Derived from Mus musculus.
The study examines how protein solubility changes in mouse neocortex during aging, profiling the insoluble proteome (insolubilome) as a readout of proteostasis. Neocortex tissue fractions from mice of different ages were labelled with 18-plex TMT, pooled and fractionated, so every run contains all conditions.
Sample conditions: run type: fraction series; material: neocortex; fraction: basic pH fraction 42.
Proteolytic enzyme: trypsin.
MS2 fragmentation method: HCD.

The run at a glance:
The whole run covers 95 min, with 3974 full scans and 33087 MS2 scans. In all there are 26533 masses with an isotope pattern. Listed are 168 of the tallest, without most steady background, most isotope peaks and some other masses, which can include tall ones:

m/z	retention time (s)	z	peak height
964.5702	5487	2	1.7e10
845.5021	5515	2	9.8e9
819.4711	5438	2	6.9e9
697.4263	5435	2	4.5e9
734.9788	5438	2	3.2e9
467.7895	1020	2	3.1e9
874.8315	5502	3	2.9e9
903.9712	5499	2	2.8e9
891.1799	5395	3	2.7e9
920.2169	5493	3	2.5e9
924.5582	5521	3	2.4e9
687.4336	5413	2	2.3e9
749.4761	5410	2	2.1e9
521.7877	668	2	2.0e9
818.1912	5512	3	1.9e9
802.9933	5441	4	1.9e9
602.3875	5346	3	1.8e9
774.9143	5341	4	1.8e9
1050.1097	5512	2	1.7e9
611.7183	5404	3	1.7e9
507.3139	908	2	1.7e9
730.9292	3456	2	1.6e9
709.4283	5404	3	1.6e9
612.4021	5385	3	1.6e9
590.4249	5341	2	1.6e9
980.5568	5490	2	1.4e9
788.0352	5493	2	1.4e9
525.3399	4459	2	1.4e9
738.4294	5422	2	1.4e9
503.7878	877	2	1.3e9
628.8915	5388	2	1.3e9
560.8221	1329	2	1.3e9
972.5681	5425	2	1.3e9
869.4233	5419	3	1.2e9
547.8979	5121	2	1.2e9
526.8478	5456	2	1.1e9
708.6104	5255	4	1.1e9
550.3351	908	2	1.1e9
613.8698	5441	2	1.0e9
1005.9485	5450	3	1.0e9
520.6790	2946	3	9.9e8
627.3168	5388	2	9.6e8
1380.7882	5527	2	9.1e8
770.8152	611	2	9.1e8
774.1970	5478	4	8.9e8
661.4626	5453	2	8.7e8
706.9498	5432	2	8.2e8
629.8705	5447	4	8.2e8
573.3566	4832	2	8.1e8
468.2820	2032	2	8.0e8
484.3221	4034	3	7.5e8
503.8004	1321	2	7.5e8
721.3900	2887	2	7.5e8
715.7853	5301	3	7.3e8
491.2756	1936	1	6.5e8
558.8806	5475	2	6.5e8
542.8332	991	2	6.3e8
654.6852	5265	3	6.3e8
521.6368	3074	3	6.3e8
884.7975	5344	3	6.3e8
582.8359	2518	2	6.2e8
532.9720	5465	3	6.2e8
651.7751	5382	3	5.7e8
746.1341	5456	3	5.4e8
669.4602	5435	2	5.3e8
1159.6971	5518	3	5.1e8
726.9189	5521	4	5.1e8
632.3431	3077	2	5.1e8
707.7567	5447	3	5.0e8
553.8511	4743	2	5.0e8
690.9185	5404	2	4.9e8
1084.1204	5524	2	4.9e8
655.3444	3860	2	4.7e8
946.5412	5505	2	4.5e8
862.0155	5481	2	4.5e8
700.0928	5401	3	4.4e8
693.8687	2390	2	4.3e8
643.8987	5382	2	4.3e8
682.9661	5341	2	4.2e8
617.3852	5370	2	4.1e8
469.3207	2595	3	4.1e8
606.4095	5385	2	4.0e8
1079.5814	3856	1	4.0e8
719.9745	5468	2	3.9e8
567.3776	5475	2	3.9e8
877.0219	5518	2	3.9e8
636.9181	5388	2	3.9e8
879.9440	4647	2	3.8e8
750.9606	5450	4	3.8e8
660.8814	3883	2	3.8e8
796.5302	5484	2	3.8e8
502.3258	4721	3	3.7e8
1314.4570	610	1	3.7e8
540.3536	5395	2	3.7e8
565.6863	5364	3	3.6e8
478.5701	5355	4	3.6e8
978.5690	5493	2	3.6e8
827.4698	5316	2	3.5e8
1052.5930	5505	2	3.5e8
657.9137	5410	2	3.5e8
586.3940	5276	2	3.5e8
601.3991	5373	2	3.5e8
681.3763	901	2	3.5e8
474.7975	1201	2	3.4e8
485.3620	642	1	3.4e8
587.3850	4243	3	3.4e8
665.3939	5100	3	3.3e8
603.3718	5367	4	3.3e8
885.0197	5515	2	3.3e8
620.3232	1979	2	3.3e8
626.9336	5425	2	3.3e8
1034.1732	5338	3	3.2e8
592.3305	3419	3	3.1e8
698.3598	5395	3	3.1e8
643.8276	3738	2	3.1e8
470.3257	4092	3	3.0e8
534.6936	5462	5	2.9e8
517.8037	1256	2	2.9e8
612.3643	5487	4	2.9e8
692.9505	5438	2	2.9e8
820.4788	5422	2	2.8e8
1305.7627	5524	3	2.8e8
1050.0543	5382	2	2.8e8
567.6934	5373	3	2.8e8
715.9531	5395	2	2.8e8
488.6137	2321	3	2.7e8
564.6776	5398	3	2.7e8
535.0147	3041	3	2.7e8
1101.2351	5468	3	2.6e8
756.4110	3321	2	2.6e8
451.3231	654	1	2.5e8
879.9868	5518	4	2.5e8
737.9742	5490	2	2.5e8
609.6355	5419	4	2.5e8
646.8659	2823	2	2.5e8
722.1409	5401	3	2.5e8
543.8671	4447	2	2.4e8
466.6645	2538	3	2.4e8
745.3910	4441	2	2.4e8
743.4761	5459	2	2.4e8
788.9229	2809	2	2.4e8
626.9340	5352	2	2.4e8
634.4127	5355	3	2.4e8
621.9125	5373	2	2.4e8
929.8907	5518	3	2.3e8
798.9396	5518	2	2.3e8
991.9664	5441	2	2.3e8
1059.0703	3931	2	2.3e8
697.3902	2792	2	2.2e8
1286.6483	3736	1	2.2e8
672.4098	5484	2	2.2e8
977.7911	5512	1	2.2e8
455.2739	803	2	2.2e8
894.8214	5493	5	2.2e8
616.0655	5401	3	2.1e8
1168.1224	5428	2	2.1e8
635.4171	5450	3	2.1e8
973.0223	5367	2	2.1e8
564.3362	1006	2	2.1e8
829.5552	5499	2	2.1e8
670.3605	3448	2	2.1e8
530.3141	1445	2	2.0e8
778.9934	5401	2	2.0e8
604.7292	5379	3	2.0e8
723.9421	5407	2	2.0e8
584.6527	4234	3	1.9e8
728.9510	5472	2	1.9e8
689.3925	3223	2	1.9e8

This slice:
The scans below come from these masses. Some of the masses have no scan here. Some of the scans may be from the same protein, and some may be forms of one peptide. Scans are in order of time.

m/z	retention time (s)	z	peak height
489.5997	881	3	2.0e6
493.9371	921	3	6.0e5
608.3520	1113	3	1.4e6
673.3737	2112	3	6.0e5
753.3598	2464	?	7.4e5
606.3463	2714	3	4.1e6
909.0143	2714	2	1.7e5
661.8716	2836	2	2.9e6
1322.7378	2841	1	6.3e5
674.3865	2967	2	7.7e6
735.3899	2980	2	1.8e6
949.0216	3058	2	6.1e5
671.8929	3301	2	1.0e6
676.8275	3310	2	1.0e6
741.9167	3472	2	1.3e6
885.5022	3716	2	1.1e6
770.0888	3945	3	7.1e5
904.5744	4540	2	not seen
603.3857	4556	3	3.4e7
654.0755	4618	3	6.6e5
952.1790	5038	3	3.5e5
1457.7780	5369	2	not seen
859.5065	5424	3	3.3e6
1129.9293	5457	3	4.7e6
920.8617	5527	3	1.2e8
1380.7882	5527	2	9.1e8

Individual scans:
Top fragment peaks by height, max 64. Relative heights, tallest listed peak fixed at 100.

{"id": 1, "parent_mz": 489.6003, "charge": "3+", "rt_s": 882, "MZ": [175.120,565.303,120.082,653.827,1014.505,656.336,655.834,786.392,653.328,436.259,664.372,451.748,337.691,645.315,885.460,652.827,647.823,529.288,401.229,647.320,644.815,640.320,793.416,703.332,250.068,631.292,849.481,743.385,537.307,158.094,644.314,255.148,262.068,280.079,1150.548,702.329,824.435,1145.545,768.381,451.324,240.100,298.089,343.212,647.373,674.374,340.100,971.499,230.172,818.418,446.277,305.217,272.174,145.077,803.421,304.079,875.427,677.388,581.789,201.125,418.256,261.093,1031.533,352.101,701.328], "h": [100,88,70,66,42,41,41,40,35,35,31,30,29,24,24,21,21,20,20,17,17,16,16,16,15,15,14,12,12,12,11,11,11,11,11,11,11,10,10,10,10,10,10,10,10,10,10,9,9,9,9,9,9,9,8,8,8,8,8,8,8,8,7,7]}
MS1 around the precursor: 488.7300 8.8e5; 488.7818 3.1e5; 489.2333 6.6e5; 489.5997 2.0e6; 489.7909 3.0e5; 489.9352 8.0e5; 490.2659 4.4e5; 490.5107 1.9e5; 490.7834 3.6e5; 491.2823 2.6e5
ID: [+304.2071]-MEVEQQSRR, probability 0.99
Peak labels: 158.094 y1-NH3 | 175.120 y1 | 305.217 whole tag | 337.691 y5++ | 401.229 y3-NH3 | 418.256 y3 | 436.259 b1 | 451.748 y7++ | 529.288 y4-NH3 | 537.307 a2 | 565.303 b2 | 664.372 b3 | 674.374 y5 | 786.392 y6-NH3 | 793.416 b4 | 803.421 y6 | 885.460 y7-NH3 | 1014.505 y8-NH3 | 1031.533 y8

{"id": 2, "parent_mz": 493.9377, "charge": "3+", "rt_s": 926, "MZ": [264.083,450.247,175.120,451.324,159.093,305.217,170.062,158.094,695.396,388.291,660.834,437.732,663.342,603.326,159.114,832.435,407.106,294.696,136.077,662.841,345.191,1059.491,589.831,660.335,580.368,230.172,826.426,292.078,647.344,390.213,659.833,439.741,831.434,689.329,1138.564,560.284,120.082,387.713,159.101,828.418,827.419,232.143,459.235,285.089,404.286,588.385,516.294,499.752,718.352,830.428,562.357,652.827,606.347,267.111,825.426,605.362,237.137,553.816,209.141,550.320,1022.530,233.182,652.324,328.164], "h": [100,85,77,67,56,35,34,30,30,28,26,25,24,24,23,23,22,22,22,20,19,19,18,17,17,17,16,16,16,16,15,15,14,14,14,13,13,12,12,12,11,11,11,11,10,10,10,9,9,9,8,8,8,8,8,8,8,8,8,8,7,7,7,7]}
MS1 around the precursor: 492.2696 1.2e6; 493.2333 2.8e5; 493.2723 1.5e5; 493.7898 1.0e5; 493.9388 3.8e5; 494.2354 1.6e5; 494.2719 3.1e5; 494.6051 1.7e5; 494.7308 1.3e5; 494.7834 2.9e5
ID: [+304.2071]-VSDRDSGLNGR, probability 0.99
Peak labels: 158.094 y1-NH3 | 175.120 y1 | 232.143 y2 | 305.217 whole tag | 404.286 b1 | 437.732 y8++ | 516.294 y5 | 603.326 y6 | 606.347 b3 | 718.352 y7 | 1059.491 y10-NH3

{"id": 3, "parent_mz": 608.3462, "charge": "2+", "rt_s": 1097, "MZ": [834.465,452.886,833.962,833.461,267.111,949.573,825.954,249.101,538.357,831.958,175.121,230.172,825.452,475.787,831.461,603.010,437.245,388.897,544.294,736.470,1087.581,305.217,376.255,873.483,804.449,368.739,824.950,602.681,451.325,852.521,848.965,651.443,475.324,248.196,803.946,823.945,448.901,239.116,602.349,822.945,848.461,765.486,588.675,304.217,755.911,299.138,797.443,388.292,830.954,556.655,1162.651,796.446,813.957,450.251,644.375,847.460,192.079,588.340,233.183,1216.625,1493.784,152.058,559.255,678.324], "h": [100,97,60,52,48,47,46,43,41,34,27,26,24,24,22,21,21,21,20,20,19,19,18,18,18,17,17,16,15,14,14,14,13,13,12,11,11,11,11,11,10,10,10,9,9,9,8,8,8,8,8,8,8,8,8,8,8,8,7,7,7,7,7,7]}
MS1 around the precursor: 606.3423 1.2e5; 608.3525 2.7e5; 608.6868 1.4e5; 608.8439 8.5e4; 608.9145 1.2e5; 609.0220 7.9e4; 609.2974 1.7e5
ID: [+42.0106]-SHPSNISK[+304.2071], probability 0.90
Peak labels: 239.116 a2 | 249.101 b2-H2O | 267.111 b2 | 305.217 whole tag | 451.325 y1 | 538.357 y2 | 651.443 y3 | 678.324 b6 | 765.486 y4 | 852.521 y5 | 949.573 y6
Likely interfering peptide: [+304.2071]-AERPDVDEK[+304.2071]R, charge 3, m/z 608.35; its peaks: 175.121 y1 | 736.470 y3 | 873.483 b5 | 1087.581 b7 | 1162.651 y7 | 1216.625 b8

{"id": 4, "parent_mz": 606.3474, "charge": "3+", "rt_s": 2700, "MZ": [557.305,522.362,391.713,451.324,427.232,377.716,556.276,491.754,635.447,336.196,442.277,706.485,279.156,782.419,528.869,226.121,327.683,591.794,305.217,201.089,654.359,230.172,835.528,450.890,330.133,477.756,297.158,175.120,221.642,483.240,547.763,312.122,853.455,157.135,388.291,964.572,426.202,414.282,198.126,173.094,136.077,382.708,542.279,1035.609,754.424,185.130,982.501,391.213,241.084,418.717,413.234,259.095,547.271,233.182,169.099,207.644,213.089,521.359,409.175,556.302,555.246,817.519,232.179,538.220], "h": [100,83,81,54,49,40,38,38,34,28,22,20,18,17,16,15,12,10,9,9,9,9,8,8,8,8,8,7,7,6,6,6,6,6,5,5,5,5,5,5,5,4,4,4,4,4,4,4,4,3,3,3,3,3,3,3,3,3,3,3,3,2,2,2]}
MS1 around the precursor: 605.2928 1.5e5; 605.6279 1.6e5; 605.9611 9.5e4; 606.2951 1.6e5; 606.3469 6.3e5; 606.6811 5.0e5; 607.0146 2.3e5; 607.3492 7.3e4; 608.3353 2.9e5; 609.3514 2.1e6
ID: [+304.2071]-HDPQAEEALAK[+304.2071], probability 0.99
Peak labels: 157.135 int AL-CO | 173.094 int AE-CO | 185.130 int AL | 198.126 int PQ-CO | 201.089 int AE | 213.089 int DP | 221.642 b1++ | 226.121 int PQ | 241.084 int EE-H2O | 259.095 int EE | 279.156 b2++ | 297.158 int PQA | 305.217 whole tag | 312.122 int AEE-H2O | 327.683 b3++ | 330.133 int AEE | 382.708 b4-H2O++ | 391.713 b4++ | 414.282 a1 | 418.717 b5-NH3++ | 426.202 int PQAE | 427.232 b5++ | 442.277 b1 | 451.324 y1 | 483.240 b6-NH3++ | 491.754 b6++ | 522.362 y2 | 547.271 b7-H2O++ | 547.763 b7-NH3++ | 555.246 int PQAEE | 556.276 b7++ | 557.305 b2 | 591.794 b8++ | 635.447 y3 | 654.359 b3 | 706.485 y4 | 754.424 a4 | 782.419 b4 | 817.519 y5-H2O | 835.528 y5 | 853.455 b5 | 964.572 y6 | 982.501 b6 | 1035.609 y7

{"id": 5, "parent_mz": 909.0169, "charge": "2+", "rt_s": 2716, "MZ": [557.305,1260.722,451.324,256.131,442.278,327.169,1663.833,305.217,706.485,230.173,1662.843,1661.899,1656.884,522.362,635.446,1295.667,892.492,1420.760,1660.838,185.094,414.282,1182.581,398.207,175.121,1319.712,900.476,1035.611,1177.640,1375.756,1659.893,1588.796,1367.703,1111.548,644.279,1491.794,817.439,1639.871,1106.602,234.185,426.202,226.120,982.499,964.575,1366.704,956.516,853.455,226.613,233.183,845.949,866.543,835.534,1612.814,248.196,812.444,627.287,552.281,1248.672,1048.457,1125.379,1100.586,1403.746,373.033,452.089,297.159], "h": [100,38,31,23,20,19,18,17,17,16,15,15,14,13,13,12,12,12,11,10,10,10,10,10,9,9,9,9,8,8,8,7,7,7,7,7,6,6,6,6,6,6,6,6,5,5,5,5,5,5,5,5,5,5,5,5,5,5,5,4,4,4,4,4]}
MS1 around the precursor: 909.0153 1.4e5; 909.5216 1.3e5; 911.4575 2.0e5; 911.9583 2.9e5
Same neutral mass as scan 4, at another charge and at about the same time. The peaks in common include scan 4's b6, y1, y2, y3, y4, y5, y6 and y7.
ID: [+304.2071]-HDPQAEEALAK[+304.2071], probability 0.99
Peak labels: 226.120 int PQ | 297.159 int PQA | 305.217 whole tag | 414.282 a1 | 426.202 int PQAE | 442.278 b1 | 451.324 y1 | 522.362 y2 | 557.305 b2 | 635.446 y3 | 706.485 y4 | 835.534 y5 | 853.455 b5 | 964.575 y6 | 982.499 b6 | 1035.611 y7 | 1111.548 b7 | 1182.581 b8 | 1260.722 y9 | 1295.667 b9 | 1366.704 b10 | 1367.703 b10 M+1 | 1375.756 y10

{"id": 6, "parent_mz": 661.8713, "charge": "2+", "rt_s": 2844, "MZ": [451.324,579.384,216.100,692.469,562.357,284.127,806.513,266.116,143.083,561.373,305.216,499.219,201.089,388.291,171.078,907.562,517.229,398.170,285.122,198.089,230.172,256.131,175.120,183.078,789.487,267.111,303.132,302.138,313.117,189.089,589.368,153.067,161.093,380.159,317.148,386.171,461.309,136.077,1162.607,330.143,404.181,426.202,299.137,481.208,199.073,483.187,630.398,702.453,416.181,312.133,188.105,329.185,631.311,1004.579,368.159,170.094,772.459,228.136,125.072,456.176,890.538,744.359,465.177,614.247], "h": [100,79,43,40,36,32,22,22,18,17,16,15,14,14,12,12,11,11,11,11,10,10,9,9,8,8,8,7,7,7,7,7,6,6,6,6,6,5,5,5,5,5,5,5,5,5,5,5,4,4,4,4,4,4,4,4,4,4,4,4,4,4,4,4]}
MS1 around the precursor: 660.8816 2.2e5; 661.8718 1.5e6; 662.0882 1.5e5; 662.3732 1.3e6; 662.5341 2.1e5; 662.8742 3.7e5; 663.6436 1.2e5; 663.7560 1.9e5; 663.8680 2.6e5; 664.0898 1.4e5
ID: [+42.0106]-ASTNTNLQK[+304.2071], probability 0.99
Peak labels: 161.093 int ST-CO | 171.078 int ST-H2O | 183.078 b2-H2O | 188.105 int TN-CO | 189.089 int ST | 198.089 int TN-H2O | 201.089 b2 | 216.100 int TN | 228.136 int NL | 284.127 b3-H2O | 285.122 int STN-H2O | 299.137 int TNT-H2O | 302.138 b3 | 303.132 int STN | 305.216 whole tag | 312.133 int NTN-H2O | 317.148 int TNT | 329.185 int TNL | 330.143 int NTN | 398.170 b4-H2O | 404.181 int STNT | 416.181 b4 | 451.324 y1 | 499.219 b5-H2O | 517.229 b5 | 561.373 y2-H2O | 562.357 y2-NH3 | 579.384 y2 | 614.247 b6-NH3 | 692.469 y3 | 744.359 b7 | 789.487 y4-NH3 | 806.513 y4 | 890.538 y5-NH3 | 907.562 y5 | 1004.579 y6-NH3

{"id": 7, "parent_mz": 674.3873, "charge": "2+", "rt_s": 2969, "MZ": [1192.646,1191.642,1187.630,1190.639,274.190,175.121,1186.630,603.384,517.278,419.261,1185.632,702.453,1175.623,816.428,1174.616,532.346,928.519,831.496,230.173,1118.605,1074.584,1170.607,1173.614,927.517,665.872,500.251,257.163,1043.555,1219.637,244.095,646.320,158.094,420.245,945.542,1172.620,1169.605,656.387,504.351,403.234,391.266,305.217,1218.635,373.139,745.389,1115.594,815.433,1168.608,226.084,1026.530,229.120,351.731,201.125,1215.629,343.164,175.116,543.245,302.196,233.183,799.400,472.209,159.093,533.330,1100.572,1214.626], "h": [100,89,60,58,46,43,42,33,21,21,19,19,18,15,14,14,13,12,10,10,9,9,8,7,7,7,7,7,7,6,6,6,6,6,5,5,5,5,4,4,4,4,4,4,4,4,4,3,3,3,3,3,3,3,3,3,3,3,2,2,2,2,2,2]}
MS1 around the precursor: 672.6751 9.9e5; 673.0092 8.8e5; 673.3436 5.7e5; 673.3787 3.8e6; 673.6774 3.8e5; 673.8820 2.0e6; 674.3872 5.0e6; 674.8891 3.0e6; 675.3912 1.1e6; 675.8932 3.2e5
ID: [+304.2071]-NIAVENEVR, probability 0.99
Peak labels: 158.094 y1-NH3 | 175.121 y1 | 257.163 y2-NH3 | 274.190 y2 | 305.217 whole tag | 343.164 int VEN | 373.139 int ENE | 391.266 a1 | 403.234 y3 | 419.261 b1 | 472.209 int VENE | 500.251 y4-NH3 | 504.351 a2 | 517.278 y4 | 532.346 b2 | 603.384 b3 | 646.320 y5 | 665.872 precursor-NH3++ | 702.453 b4 | 745.389 y6 | 799.400 y7-NH3 | 816.428 y7 | 831.496 b5 | 928.519 b6-NH3 | 945.542 b6 | 1074.584 b7

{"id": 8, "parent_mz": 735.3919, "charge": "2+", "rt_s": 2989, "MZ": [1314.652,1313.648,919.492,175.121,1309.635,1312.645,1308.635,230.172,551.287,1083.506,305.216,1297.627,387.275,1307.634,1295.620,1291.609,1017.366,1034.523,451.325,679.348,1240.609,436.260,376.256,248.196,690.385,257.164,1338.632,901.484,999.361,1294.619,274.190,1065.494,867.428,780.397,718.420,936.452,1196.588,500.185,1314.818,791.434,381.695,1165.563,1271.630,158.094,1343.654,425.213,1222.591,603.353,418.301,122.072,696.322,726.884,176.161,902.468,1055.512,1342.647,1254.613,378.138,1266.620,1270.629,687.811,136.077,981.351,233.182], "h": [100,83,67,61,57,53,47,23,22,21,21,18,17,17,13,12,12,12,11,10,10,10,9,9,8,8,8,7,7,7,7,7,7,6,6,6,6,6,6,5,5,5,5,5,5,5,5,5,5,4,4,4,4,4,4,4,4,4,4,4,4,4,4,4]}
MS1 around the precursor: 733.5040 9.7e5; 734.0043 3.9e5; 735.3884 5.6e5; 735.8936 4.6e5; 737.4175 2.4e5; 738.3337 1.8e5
ID: [+304.2071]-MDQTSSEIVR, probability 0.99
Peak labels: 158.094 y1-NH3 | 175.121 y1 | 257.164 y2-NH3 | 274.190 y2 | 305.216 whole tag | 387.275 y3 | 436.260 b1 | 551.287 b2 | 603.353 y5 | 679.348 b3 | 690.385 y6 | 726.884 precursor-NH3++ | 780.397 b4 | 791.434 y7 | 867.428 b5 | 901.484 y8-H2O | 902.468 y8-NH3 | 919.492 y8 | 936.452 b6-H2O | 1034.523 y9 | 1055.512 a7 | 1065.494 b7-H2O | 1083.506 b7 | 1196.588 b8

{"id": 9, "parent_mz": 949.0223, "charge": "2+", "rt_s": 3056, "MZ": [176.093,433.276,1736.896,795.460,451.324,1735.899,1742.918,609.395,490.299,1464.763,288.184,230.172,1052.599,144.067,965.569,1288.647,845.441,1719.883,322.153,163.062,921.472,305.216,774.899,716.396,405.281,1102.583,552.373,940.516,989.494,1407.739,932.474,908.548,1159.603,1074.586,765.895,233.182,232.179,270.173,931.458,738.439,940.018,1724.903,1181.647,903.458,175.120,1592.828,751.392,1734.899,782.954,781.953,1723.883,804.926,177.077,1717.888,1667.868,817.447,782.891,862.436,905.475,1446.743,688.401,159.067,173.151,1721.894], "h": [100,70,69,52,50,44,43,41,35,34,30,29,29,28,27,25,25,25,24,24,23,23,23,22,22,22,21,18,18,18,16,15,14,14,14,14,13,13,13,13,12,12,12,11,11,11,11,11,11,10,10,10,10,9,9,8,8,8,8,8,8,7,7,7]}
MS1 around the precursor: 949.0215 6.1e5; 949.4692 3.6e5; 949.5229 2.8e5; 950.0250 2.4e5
ID: [+304.2071]-QGPEESGLGEGTK[+304.2071], probability 0.99
Peak labels: 305.216 whole tag | 405.281 a1 | 433.276 b1 | 451.324 y1 | 490.299 b2 | 552.373 y2 | 609.395 y3 | 688.401 a4 | 716.396 b4 | 738.439 y4 | 795.460 y5 | 817.447 a5 | 845.441 b5 | 908.548 y6 | 932.474 b6 | 940.018 precursor-H2O++ | 940.516 precursor-NH3++ | 965.569 y7 | 989.494 b7 | 1052.599 y8 | 1074.586 a8 | 1102.583 b8 | 1159.603 b9 | 1181.647 y9 | 1288.647 b10 | 1407.739 y11 | 1446.743 y12-H2O | 1464.763 y12

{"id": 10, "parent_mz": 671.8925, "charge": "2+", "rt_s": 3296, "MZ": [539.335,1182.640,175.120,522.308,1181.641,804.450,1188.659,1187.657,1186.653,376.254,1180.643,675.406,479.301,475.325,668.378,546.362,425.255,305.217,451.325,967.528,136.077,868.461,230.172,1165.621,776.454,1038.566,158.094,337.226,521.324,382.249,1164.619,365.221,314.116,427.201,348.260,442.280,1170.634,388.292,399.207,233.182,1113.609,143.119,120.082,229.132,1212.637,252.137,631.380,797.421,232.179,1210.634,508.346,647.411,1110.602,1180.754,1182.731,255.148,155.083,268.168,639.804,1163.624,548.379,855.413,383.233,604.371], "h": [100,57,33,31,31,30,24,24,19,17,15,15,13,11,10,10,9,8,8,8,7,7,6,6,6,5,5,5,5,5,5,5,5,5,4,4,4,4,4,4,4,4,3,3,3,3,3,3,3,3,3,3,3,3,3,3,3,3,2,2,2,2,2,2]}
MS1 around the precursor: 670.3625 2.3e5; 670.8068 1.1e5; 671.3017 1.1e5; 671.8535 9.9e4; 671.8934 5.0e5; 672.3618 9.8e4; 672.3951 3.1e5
ID: [+304.2071]-AVAEEPPGLR, probability 0.99
Peak labels: 155.083 int PG | 158.094 y1-NH3 | 175.120 y1 | 252.137 int PPG | 268.168 int PGL | 305.217 whole tag | 348.260 a1 | 365.221 int PPGL | 376.254 b1 | 425.255 y4-NH3 | 442.280 y4 | 475.325 b2 | 522.308 y5-NH3 | 539.335 y5 | 546.362 b3 | 647.411 a4 | 668.378 y6 | 675.406 b4 | 776.454 a5 | 797.421 y7 | 804.450 b5 | 868.461 y8 | 967.528 y9

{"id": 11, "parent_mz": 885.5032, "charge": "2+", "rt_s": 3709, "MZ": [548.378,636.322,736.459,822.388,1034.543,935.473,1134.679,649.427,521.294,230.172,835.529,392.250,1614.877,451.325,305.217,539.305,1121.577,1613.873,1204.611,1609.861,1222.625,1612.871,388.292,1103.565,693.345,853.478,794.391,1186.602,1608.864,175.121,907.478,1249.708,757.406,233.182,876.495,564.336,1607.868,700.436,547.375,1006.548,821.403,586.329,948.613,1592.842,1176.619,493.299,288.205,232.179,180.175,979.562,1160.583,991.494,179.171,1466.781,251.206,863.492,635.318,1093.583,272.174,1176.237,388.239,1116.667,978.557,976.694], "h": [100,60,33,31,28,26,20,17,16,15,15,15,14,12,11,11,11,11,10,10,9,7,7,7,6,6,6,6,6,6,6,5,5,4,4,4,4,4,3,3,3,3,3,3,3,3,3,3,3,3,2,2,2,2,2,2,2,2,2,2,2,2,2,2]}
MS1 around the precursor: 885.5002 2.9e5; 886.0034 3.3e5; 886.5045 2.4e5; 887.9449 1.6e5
ID: [+304.2071]-SEDGEIVSTPK[+304.2071], probability 0.99
Peak labels: 305.217 whole tag | 392.250 b1 | 451.325 y1 | 493.299 a2 | 521.294 b2 | 548.378 y2 | 636.322 b3 | 649.427 y3 | 693.345 b4 | 736.459 y4 | 794.391 a5 | 822.388 b5 | 835.529 y5 | 876.495 precursor-H2O++ | 907.478 a6 | 935.473 b6 | 948.613 y6 | 1006.548 a7 | 1034.543 b7 | 1093.583 a8 | 1103.565 b8-H2O | 1116.667 y8-H2O | 1121.577 b8 | 1134.679 y8 | 1204.611 b9-H2O | 1222.625 b9 | 1249.708 y9

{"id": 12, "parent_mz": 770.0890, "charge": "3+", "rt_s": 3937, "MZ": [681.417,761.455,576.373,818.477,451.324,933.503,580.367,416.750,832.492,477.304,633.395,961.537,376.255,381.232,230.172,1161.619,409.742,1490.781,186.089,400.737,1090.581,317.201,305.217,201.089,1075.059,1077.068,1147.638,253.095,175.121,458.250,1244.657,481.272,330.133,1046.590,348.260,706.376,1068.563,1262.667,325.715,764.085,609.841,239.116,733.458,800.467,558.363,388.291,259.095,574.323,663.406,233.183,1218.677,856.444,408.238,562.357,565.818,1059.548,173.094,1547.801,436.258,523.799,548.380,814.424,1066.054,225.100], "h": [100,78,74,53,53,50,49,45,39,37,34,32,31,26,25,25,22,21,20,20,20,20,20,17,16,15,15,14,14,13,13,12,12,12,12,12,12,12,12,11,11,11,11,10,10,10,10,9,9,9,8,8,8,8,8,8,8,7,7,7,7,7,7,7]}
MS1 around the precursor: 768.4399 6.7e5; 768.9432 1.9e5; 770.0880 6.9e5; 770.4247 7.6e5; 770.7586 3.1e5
ID: [+304.2071]-ATVGQAEEATIDHTEK[+304.2071], probability 0.99
Peak labels: 173.094 int AT | 186.089 int GQ | 201.089 int AE | 225.100 int DH-CO | 239.116 int HT | 253.095 int DH | 259.095 int EE | 305.217 whole tag | 330.133 int AEE | 348.260 a1 | 376.255 b1 | 400.737 y4-H2O++ | 409.742 y4++ | 451.324 y1 | 458.250 y5-H2O++ | 477.304 b2 | 523.799 y6++ | 548.380 a3 | 558.363 b3-H2O | 562.357 y2-H2O | 574.323 y7++ | 576.373 b3 | 580.367 y2 | 609.841 y8++ | 633.395 b4 | 663.406 y3-H2O | 681.417 y3 | 733.458 a5 | 761.455 b5 | 764.085 precursor-H2O+++ | 800.467 y4-H2O | 814.424 b13++ | 818.477 y4 | 832.492 b6 | 933.503 y5 | 961.537 b7 | 1046.590 y6 | 1090.581 b8 | 1147.638 y7 | 1161.619 b9 | 1218.677 y8 | 1244.657 b10-H2O | 1262.667 b10 | 1490.781 b12 | 1547.801 y11

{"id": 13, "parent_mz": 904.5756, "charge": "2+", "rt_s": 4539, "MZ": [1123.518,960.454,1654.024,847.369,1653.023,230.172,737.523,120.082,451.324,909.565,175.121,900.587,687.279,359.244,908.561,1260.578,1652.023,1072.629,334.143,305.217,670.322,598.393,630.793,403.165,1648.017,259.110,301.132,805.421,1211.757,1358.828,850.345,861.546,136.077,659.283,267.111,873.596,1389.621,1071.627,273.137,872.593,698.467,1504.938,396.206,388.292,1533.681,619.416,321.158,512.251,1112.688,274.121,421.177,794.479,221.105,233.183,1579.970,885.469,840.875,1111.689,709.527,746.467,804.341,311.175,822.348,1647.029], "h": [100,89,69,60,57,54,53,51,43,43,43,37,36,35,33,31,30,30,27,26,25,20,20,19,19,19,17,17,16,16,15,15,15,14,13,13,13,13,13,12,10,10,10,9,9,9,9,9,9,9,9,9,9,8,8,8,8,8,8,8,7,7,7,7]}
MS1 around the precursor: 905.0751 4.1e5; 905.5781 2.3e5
ID: [+304.2071]-K[+304.2071]YPNVFK[+304.2071], probability 0.99
Peak labels: 120.082 imm(F) | 136.077 imm(Y) | 305.217 whole tag | 311.175 int PNV | 451.324 y1 | 598.393 y2 | 709.527 a1 | 737.523 b1 | 794.479 y4-NH3 | 872.593 a2 | 900.587 b2 | 908.561 y5 | 1071.627 y6 | 1111.689 b4 | 1112.688 b4 M+1

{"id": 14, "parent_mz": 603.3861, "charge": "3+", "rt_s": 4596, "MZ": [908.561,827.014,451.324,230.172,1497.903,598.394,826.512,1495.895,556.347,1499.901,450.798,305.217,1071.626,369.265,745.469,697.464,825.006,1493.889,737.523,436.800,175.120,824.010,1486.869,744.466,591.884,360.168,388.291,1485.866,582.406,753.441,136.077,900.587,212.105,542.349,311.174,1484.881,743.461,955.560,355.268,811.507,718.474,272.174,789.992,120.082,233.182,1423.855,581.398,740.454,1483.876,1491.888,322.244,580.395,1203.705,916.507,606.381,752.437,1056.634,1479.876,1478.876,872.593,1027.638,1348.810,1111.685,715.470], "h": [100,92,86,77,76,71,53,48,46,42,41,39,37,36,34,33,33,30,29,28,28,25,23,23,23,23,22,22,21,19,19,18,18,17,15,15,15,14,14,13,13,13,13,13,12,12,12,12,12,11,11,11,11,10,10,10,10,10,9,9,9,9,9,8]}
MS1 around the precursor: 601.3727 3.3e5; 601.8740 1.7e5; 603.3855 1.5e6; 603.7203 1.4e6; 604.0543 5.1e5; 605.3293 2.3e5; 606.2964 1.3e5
The same neutral mass as scan 13, at another charge. Shared peaks include scan 13's b1, b2, b4, y1, y2, y5 and y6.
ID: [+304.2071]-K[+304.2071]YPNVFK[+304.2071], probability 0.99
Peak labels: 120.082 imm(F) | 136.077 imm(Y) | 305.217 whole tag | 311.174 int PNV | 369.265 b1++ | 450.798 b2++ | 451.324 y1 | 556.347 b4++ | 598.394 y2 | 697.464 y3 | 737.523 b1 | 811.507 y4 | 872.593 a2 | 900.587 b2 | 908.561 y5 | 1071.626 y6 | 1111.685 b4

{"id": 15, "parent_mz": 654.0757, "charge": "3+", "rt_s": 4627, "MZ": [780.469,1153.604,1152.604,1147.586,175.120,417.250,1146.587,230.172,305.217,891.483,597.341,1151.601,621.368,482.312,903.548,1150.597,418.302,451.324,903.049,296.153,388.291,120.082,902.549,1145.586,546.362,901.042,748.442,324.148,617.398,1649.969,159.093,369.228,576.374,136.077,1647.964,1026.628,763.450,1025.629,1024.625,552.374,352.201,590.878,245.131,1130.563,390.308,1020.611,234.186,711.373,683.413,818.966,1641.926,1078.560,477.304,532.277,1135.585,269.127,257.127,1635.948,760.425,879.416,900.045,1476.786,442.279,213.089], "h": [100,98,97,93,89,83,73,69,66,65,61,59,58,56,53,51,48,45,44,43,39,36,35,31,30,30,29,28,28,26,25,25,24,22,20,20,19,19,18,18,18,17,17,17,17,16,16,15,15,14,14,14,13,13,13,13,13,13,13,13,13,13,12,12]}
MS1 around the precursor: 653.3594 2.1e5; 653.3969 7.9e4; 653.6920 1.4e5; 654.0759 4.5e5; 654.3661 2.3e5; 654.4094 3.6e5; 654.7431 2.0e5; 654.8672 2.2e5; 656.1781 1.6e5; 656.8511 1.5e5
ID: [+304.2071]-IQAMK[+304.2071]PMTK[+304.2071], probability 0.99
Peak labels: 305.217 whole tag | 390.308 a1 | 418.302 b1 | 451.324 y1 | 546.362 b2 | 552.374 y2 | 590.878 b5++ | 617.398 b3 | 683.413 y3 | 748.442 b4 | 763.450 y8-NH3++ | 780.469 y4

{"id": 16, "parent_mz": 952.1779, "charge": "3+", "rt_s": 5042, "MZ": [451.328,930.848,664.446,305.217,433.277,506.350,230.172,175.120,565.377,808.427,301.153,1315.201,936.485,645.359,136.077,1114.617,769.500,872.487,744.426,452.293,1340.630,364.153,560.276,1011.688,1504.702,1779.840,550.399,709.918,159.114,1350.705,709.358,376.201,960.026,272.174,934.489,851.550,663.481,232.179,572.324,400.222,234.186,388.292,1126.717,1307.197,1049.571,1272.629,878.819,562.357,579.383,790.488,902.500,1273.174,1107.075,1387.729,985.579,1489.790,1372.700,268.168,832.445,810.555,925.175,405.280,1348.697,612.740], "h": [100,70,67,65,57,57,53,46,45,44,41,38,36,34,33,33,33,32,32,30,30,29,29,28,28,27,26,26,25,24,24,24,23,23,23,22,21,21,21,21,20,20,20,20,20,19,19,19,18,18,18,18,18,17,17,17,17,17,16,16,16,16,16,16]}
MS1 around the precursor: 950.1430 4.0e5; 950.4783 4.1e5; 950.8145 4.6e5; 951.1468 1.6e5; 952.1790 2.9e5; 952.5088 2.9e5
ID: [+304.2071]-QM[+15.9949]EVQLEEEYEDK[+304.2071]QK[+304.2071], probability 0.99
Peak labels: 136.077 imm(Y) | 305.217 whole tag | 405.280 a1 | 433.277 b1 | 451.328 y1 | 506.350 y3++ | 562.357 y2-NH3 | 579.383 y2 | 645.359 b3-CH4SO | 709.358 b3 | 709.918 y6++ | 744.426 b4-CH4SO | 808.427 b4 | 872.487 b5-CH4SO | 930.848 precursor-CH4SO+++ | 936.485 b5 | 960.026 y10++ | 985.579 b6-CH4SO | 1011.688 y3 | 1049.571 b6 | 1114.617 b7-CH4SO | 1126.717 y4 | 1372.700 b9-CH4SO | 1779.840 b12-CH4SO

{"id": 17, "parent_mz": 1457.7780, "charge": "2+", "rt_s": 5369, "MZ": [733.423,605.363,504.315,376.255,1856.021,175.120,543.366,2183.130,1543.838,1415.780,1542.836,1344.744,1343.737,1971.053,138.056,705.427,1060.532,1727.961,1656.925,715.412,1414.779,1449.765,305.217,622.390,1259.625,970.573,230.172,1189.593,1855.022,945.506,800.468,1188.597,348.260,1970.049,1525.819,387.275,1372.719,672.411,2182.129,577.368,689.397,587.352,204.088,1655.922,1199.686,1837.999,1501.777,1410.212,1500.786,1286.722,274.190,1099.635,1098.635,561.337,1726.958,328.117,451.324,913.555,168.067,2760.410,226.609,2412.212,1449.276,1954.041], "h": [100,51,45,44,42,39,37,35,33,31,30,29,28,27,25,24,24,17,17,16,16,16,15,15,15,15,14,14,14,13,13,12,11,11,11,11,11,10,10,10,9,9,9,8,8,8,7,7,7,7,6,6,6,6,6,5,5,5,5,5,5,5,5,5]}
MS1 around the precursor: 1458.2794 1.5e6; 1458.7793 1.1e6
ID: [+304.2071]-AQTQPDDQAIQAGSTQGLQEGVLVR, probability 0.99
Peak labels: 175.120 y1 | 274.190 y2 | 305.217 whole tag | 328.117 int PDD | 348.260 a1 | 376.255 b1 | 387.275 y3 | 504.315 b2 | 543.366 y5 | 577.368 a3 | 587.352 b3-H2O | 605.363 b3 | 672.411 y6 | 705.427 a4 | 715.412 b4-H2O | 733.423 b4 | 800.468 y7 | 913.555 y8 | 945.506 b6 | 970.573 y9 | 1060.532 b7 | 1098.635 y10 | 1099.635 y10 M+1 | 1188.597 b8 | 1189.593 b8 M+1 | 1199.686 y11 | 1259.625 b9 | 1286.722 y12 | 1343.737 y13 | 1344.744 y13 M+1 | 1372.719 b10 | 1414.779 y14 | 1500.786 b11 | 1501.777 b11 M+1 | 1525.819 y15-NH3 | 1542.836 y15 | 1543.838 y15 M+1 | 1655.922 y16 | 1726.958 y17 | 1837.999 y18-NH3 | 1855.022 y18 | 1970.049 y19 | 2182.129 y21

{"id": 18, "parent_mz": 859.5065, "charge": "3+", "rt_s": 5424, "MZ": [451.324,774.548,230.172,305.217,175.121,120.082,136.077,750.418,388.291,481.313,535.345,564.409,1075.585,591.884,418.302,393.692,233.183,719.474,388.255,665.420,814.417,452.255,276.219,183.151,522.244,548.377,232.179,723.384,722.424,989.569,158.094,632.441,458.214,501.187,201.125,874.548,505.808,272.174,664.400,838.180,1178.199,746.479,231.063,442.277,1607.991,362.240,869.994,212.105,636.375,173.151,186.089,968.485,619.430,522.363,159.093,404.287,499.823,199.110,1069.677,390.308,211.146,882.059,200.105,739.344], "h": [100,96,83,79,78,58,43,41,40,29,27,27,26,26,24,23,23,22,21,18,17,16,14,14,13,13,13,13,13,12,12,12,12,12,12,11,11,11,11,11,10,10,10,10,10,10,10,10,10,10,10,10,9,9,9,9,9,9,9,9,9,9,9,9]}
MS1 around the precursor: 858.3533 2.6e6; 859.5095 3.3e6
ID: [+304.2071]-M[+15.9949]FTNPLDSSGK[+304.2071]PLLK[+304.2071], probability 0.90
Peak labels: 120.082 imm(F) | 305.217 whole tag | 451.324 y1 | 452.255 b1 | 564.409 y2 | 632.441 y6++ | 636.375 b3-CH4SO | 664.400 int SSGK[+304.2071] | 719.474 y8++ | 750.418 b4-CH4SO | 774.548 y4 | 814.417 b4 | 838.180 precursor-CH4SO+++ | 882.059 y11++ | 1075.585 b7-CH4SO

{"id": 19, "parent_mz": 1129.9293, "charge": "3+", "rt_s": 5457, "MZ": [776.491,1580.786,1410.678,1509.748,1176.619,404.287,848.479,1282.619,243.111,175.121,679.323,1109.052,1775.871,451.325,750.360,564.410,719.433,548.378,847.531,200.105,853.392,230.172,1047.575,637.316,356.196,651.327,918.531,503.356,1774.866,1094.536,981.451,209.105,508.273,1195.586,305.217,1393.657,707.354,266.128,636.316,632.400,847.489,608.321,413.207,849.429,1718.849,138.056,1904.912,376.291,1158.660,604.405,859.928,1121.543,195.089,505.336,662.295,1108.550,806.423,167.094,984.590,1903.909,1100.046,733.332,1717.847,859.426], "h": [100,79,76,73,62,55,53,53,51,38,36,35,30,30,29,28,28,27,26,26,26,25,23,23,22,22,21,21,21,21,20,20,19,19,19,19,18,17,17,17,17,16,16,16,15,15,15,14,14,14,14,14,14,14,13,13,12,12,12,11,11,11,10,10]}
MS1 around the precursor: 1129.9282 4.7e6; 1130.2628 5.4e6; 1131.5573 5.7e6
ID: [+304.2071]-VTVDQAEEPTVDQAEEAISSHAPDLK[+304.2071], probability 0.99
Peak labels: 305.217 whole tag | 376.291 a1 | 404.287 b1 | 413.207 int PTVD | 451.325 y1 | 505.336 b2 | 564.410 y2 | 604.405 b3 | 719.433 b4 | 776.491 y4 | 847.489 b5 | 847.531 y5 | 918.531 b6 | 984.590 y6 | 1047.575 b7 | 1158.660 y8 | 1176.619 b8

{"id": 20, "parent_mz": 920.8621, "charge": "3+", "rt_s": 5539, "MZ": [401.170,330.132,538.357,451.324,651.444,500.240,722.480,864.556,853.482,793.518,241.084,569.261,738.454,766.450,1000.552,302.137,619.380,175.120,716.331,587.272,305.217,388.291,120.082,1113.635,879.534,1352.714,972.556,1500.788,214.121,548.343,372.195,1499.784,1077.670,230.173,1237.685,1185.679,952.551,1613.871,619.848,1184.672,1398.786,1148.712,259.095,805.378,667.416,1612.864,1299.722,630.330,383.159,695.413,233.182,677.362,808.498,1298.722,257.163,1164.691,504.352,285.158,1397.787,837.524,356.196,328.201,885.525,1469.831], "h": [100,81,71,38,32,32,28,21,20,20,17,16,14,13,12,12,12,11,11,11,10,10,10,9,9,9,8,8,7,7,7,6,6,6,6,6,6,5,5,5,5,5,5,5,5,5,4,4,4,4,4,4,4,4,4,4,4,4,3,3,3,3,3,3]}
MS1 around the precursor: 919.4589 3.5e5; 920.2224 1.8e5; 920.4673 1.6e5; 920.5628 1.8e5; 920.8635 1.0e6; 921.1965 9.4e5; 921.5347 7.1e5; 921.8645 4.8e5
ID: [+42.0106]-TDAAVSFAK[+304.2071]DFLAGGVAAAISK[+304.2071], probability 0.99
Peak labels: 120.082 imm(F) | 214.121 int GGV | 241.084 b2-H2O | 259.095 b2 | 285.158 int AGGV | 302.137 a3 | 305.217 whole tag | 330.132 b3 | 383.159 b4-H2O | 401.170 b4 | 451.324 y1 | 500.240 b5 | 504.352 int AK[+304.2071] | 538.357 y2 | 548.343 int K[+304.2071]D | 569.261 b6-H2O | 587.272 b6 | 619.380 int AK[+304.2071]D | 651.444 y3 | 695.413 int K[+304.2071]DF | 716.331 b7-H2O | 722.480 y4 | 738.454 int SFAK[+304.2071] | 766.450 int FAK[+304.2071]D | 793.518 y5 | 805.378 b8 | 808.498 int K[+304.2071]DFL | 864.556 y6 | 1077.670 y9 | 1148.712 y10 | 1237.685 b9 | 1352.714 b10 | 1499.784 b11 | 1500.788 b11 M+1 | 1612.864 b12 | 1613.871 b12 M+1

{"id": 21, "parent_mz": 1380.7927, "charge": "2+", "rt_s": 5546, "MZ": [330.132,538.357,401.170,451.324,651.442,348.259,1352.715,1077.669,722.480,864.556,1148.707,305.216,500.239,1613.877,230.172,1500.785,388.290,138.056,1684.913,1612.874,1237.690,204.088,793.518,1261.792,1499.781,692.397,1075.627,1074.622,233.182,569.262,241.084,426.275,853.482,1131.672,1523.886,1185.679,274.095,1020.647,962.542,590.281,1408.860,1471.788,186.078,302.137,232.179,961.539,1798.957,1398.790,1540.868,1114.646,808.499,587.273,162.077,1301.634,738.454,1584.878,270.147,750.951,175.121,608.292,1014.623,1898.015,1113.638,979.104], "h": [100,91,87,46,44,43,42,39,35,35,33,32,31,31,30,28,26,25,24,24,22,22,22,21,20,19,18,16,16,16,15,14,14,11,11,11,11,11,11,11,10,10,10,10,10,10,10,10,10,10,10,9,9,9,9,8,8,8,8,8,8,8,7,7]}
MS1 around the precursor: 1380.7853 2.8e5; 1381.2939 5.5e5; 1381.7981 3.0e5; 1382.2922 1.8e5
The same neutral mass as scan 20, at another charge and at about the same time. Shared peaks include scan 20's y1, y2, y3, y4, y5, y6, y9 and y10.
ID: [+42.0106]-TDAAVSFAK[+304.2071]DFLAGGVAAAISK[+304.2071], probability 0.99
Peak labels: 241.084 b2-H2O | 302.137 a3 | 305.216 whole tag | 330.132 b3 | 401.170 b4 | 451.324 y1 | 500.239 b5 | 538.357 y2 | 569.262 b6-H2O | 587.273 b6 | 651.442 y3 | 722.480 y4 | 738.454 int SFAK[+304.2071] | 793.518 y5 | 808.499 int K[+304.2071]DFL | 864.556 y6 | 1020.647 y8 | 1077.669 y9 | 1131.672 y10-NH3 | 1148.707 y10 | 1237.690 b9 | 1261.792 y11 | 1352.715 b10 | 1408.860 y12 | 1471.788 a11 | 1499.781 b11 | 1500.785 b11 M+1 | 1523.886 y13 | 1584.878 a12 | 1612.874 b12 | 1613.877 b12 M+1

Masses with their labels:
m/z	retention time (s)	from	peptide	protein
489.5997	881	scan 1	[+304.2071]-MEVEQQSRR	Myo18a
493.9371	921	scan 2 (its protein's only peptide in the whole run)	[+304.2071]-VSDRDSGLNGR	Pcdh19 (rests on one peptide)
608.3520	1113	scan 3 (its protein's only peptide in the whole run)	[+42.0106]-SHPSNISK[+304.2071]	Marchf8 (rests on one peptide)
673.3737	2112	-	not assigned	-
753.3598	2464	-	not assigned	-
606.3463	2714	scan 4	[+304.2071]-HDPQAEEALAK[+304.2071]	Stag1
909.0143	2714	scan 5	[+304.2071]-HDPQAEEALAK[+304.2071]	Stag1
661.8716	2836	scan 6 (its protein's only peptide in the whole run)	[+42.0106]-ASTNTNLQK[+304.2071]	Vps4b (rests on one peptide)
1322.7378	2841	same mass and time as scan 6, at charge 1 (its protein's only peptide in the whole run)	[+42.0106]-ASTNTNLQK[+304.2071]	Vps4b (rests on one peptide)
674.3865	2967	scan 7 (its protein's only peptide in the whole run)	[+304.2071]-NIAVENEVR	Ashwin (Q922M7) (rests on one peptide)
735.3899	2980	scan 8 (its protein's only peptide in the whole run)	[+304.2071]-MDQTSSEIVR	Polr3c (rests on one peptide)
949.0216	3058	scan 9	[+304.2071]-QGPEESGLGEGTK[+304.2071]	Myo18a
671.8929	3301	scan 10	[+304.2071]-AVAEEPPGLR	Abcf1
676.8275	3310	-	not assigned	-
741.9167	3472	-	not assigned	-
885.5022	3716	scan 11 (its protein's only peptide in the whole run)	[+304.2071]-SEDGEIVSTPK[+304.2071]	Nup160 (rests on one peptide)
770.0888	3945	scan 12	[+304.2071]-ATVGQAEEATIDHTEK[+304.2071]	Akap5
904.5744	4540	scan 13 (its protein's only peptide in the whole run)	[+304.2071]-K[+304.2071]YPNVFK[+304.2071]	Ahcyl1 (rests on one peptide)
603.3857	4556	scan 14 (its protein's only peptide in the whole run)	[+304.2071]-K[+304.2071]YPNVFK[+304.2071]	Ahcyl1 (rests on one peptide)
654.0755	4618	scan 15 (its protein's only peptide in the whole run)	[+304.2071]-IQAMK[+304.2071]PMTK[+304.2071]	Arl6ip4 (rests on one peptide)
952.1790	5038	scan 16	[+304.2071]-QM[+15.9949]EVQLEEEYEDK[+304.2071]QK[+304.2071]	Myo18a
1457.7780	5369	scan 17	[+304.2071]-AQTQPDDQAIQAGSTQGLQEGVLVR	Akap5
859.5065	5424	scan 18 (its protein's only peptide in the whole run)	[+304.2071]-M[+15.9949]FTNPLDSSGK[+304.2071]PLLK[+304.2071]	Cmtr1 (rests on one peptide)
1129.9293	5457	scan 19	[+304.2071]-VTVDQAEEPTVDQAEEAISSHAPDLK[+304.2071]	Akap5
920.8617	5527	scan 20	[+42.0106]-TDAAVSFAK[+304.2071]DFLAGGVAAAISK[+304.2071]	Slc25a5
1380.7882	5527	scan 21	[+42.0106]-TDAAVSFAK[+304.2071]DFLAGGVAAAISK[+304.2071]	Slc25a5

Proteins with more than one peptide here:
- Scans 1, 9 and 16: 3 peptides of Unconventional myosin-XVIIIa (Myo18a, Q9JMH9). These scans cover residues 731-743, 1393-1401 and 1606-1620 of its 2050 residues.
- Scans 12, 17 and 19: 3 peptides of A-kinase anchor protein 5 (Akap5, D3YVF0). These scans cover residues 158-182, 378-393 and 611-636 of its 745 residues.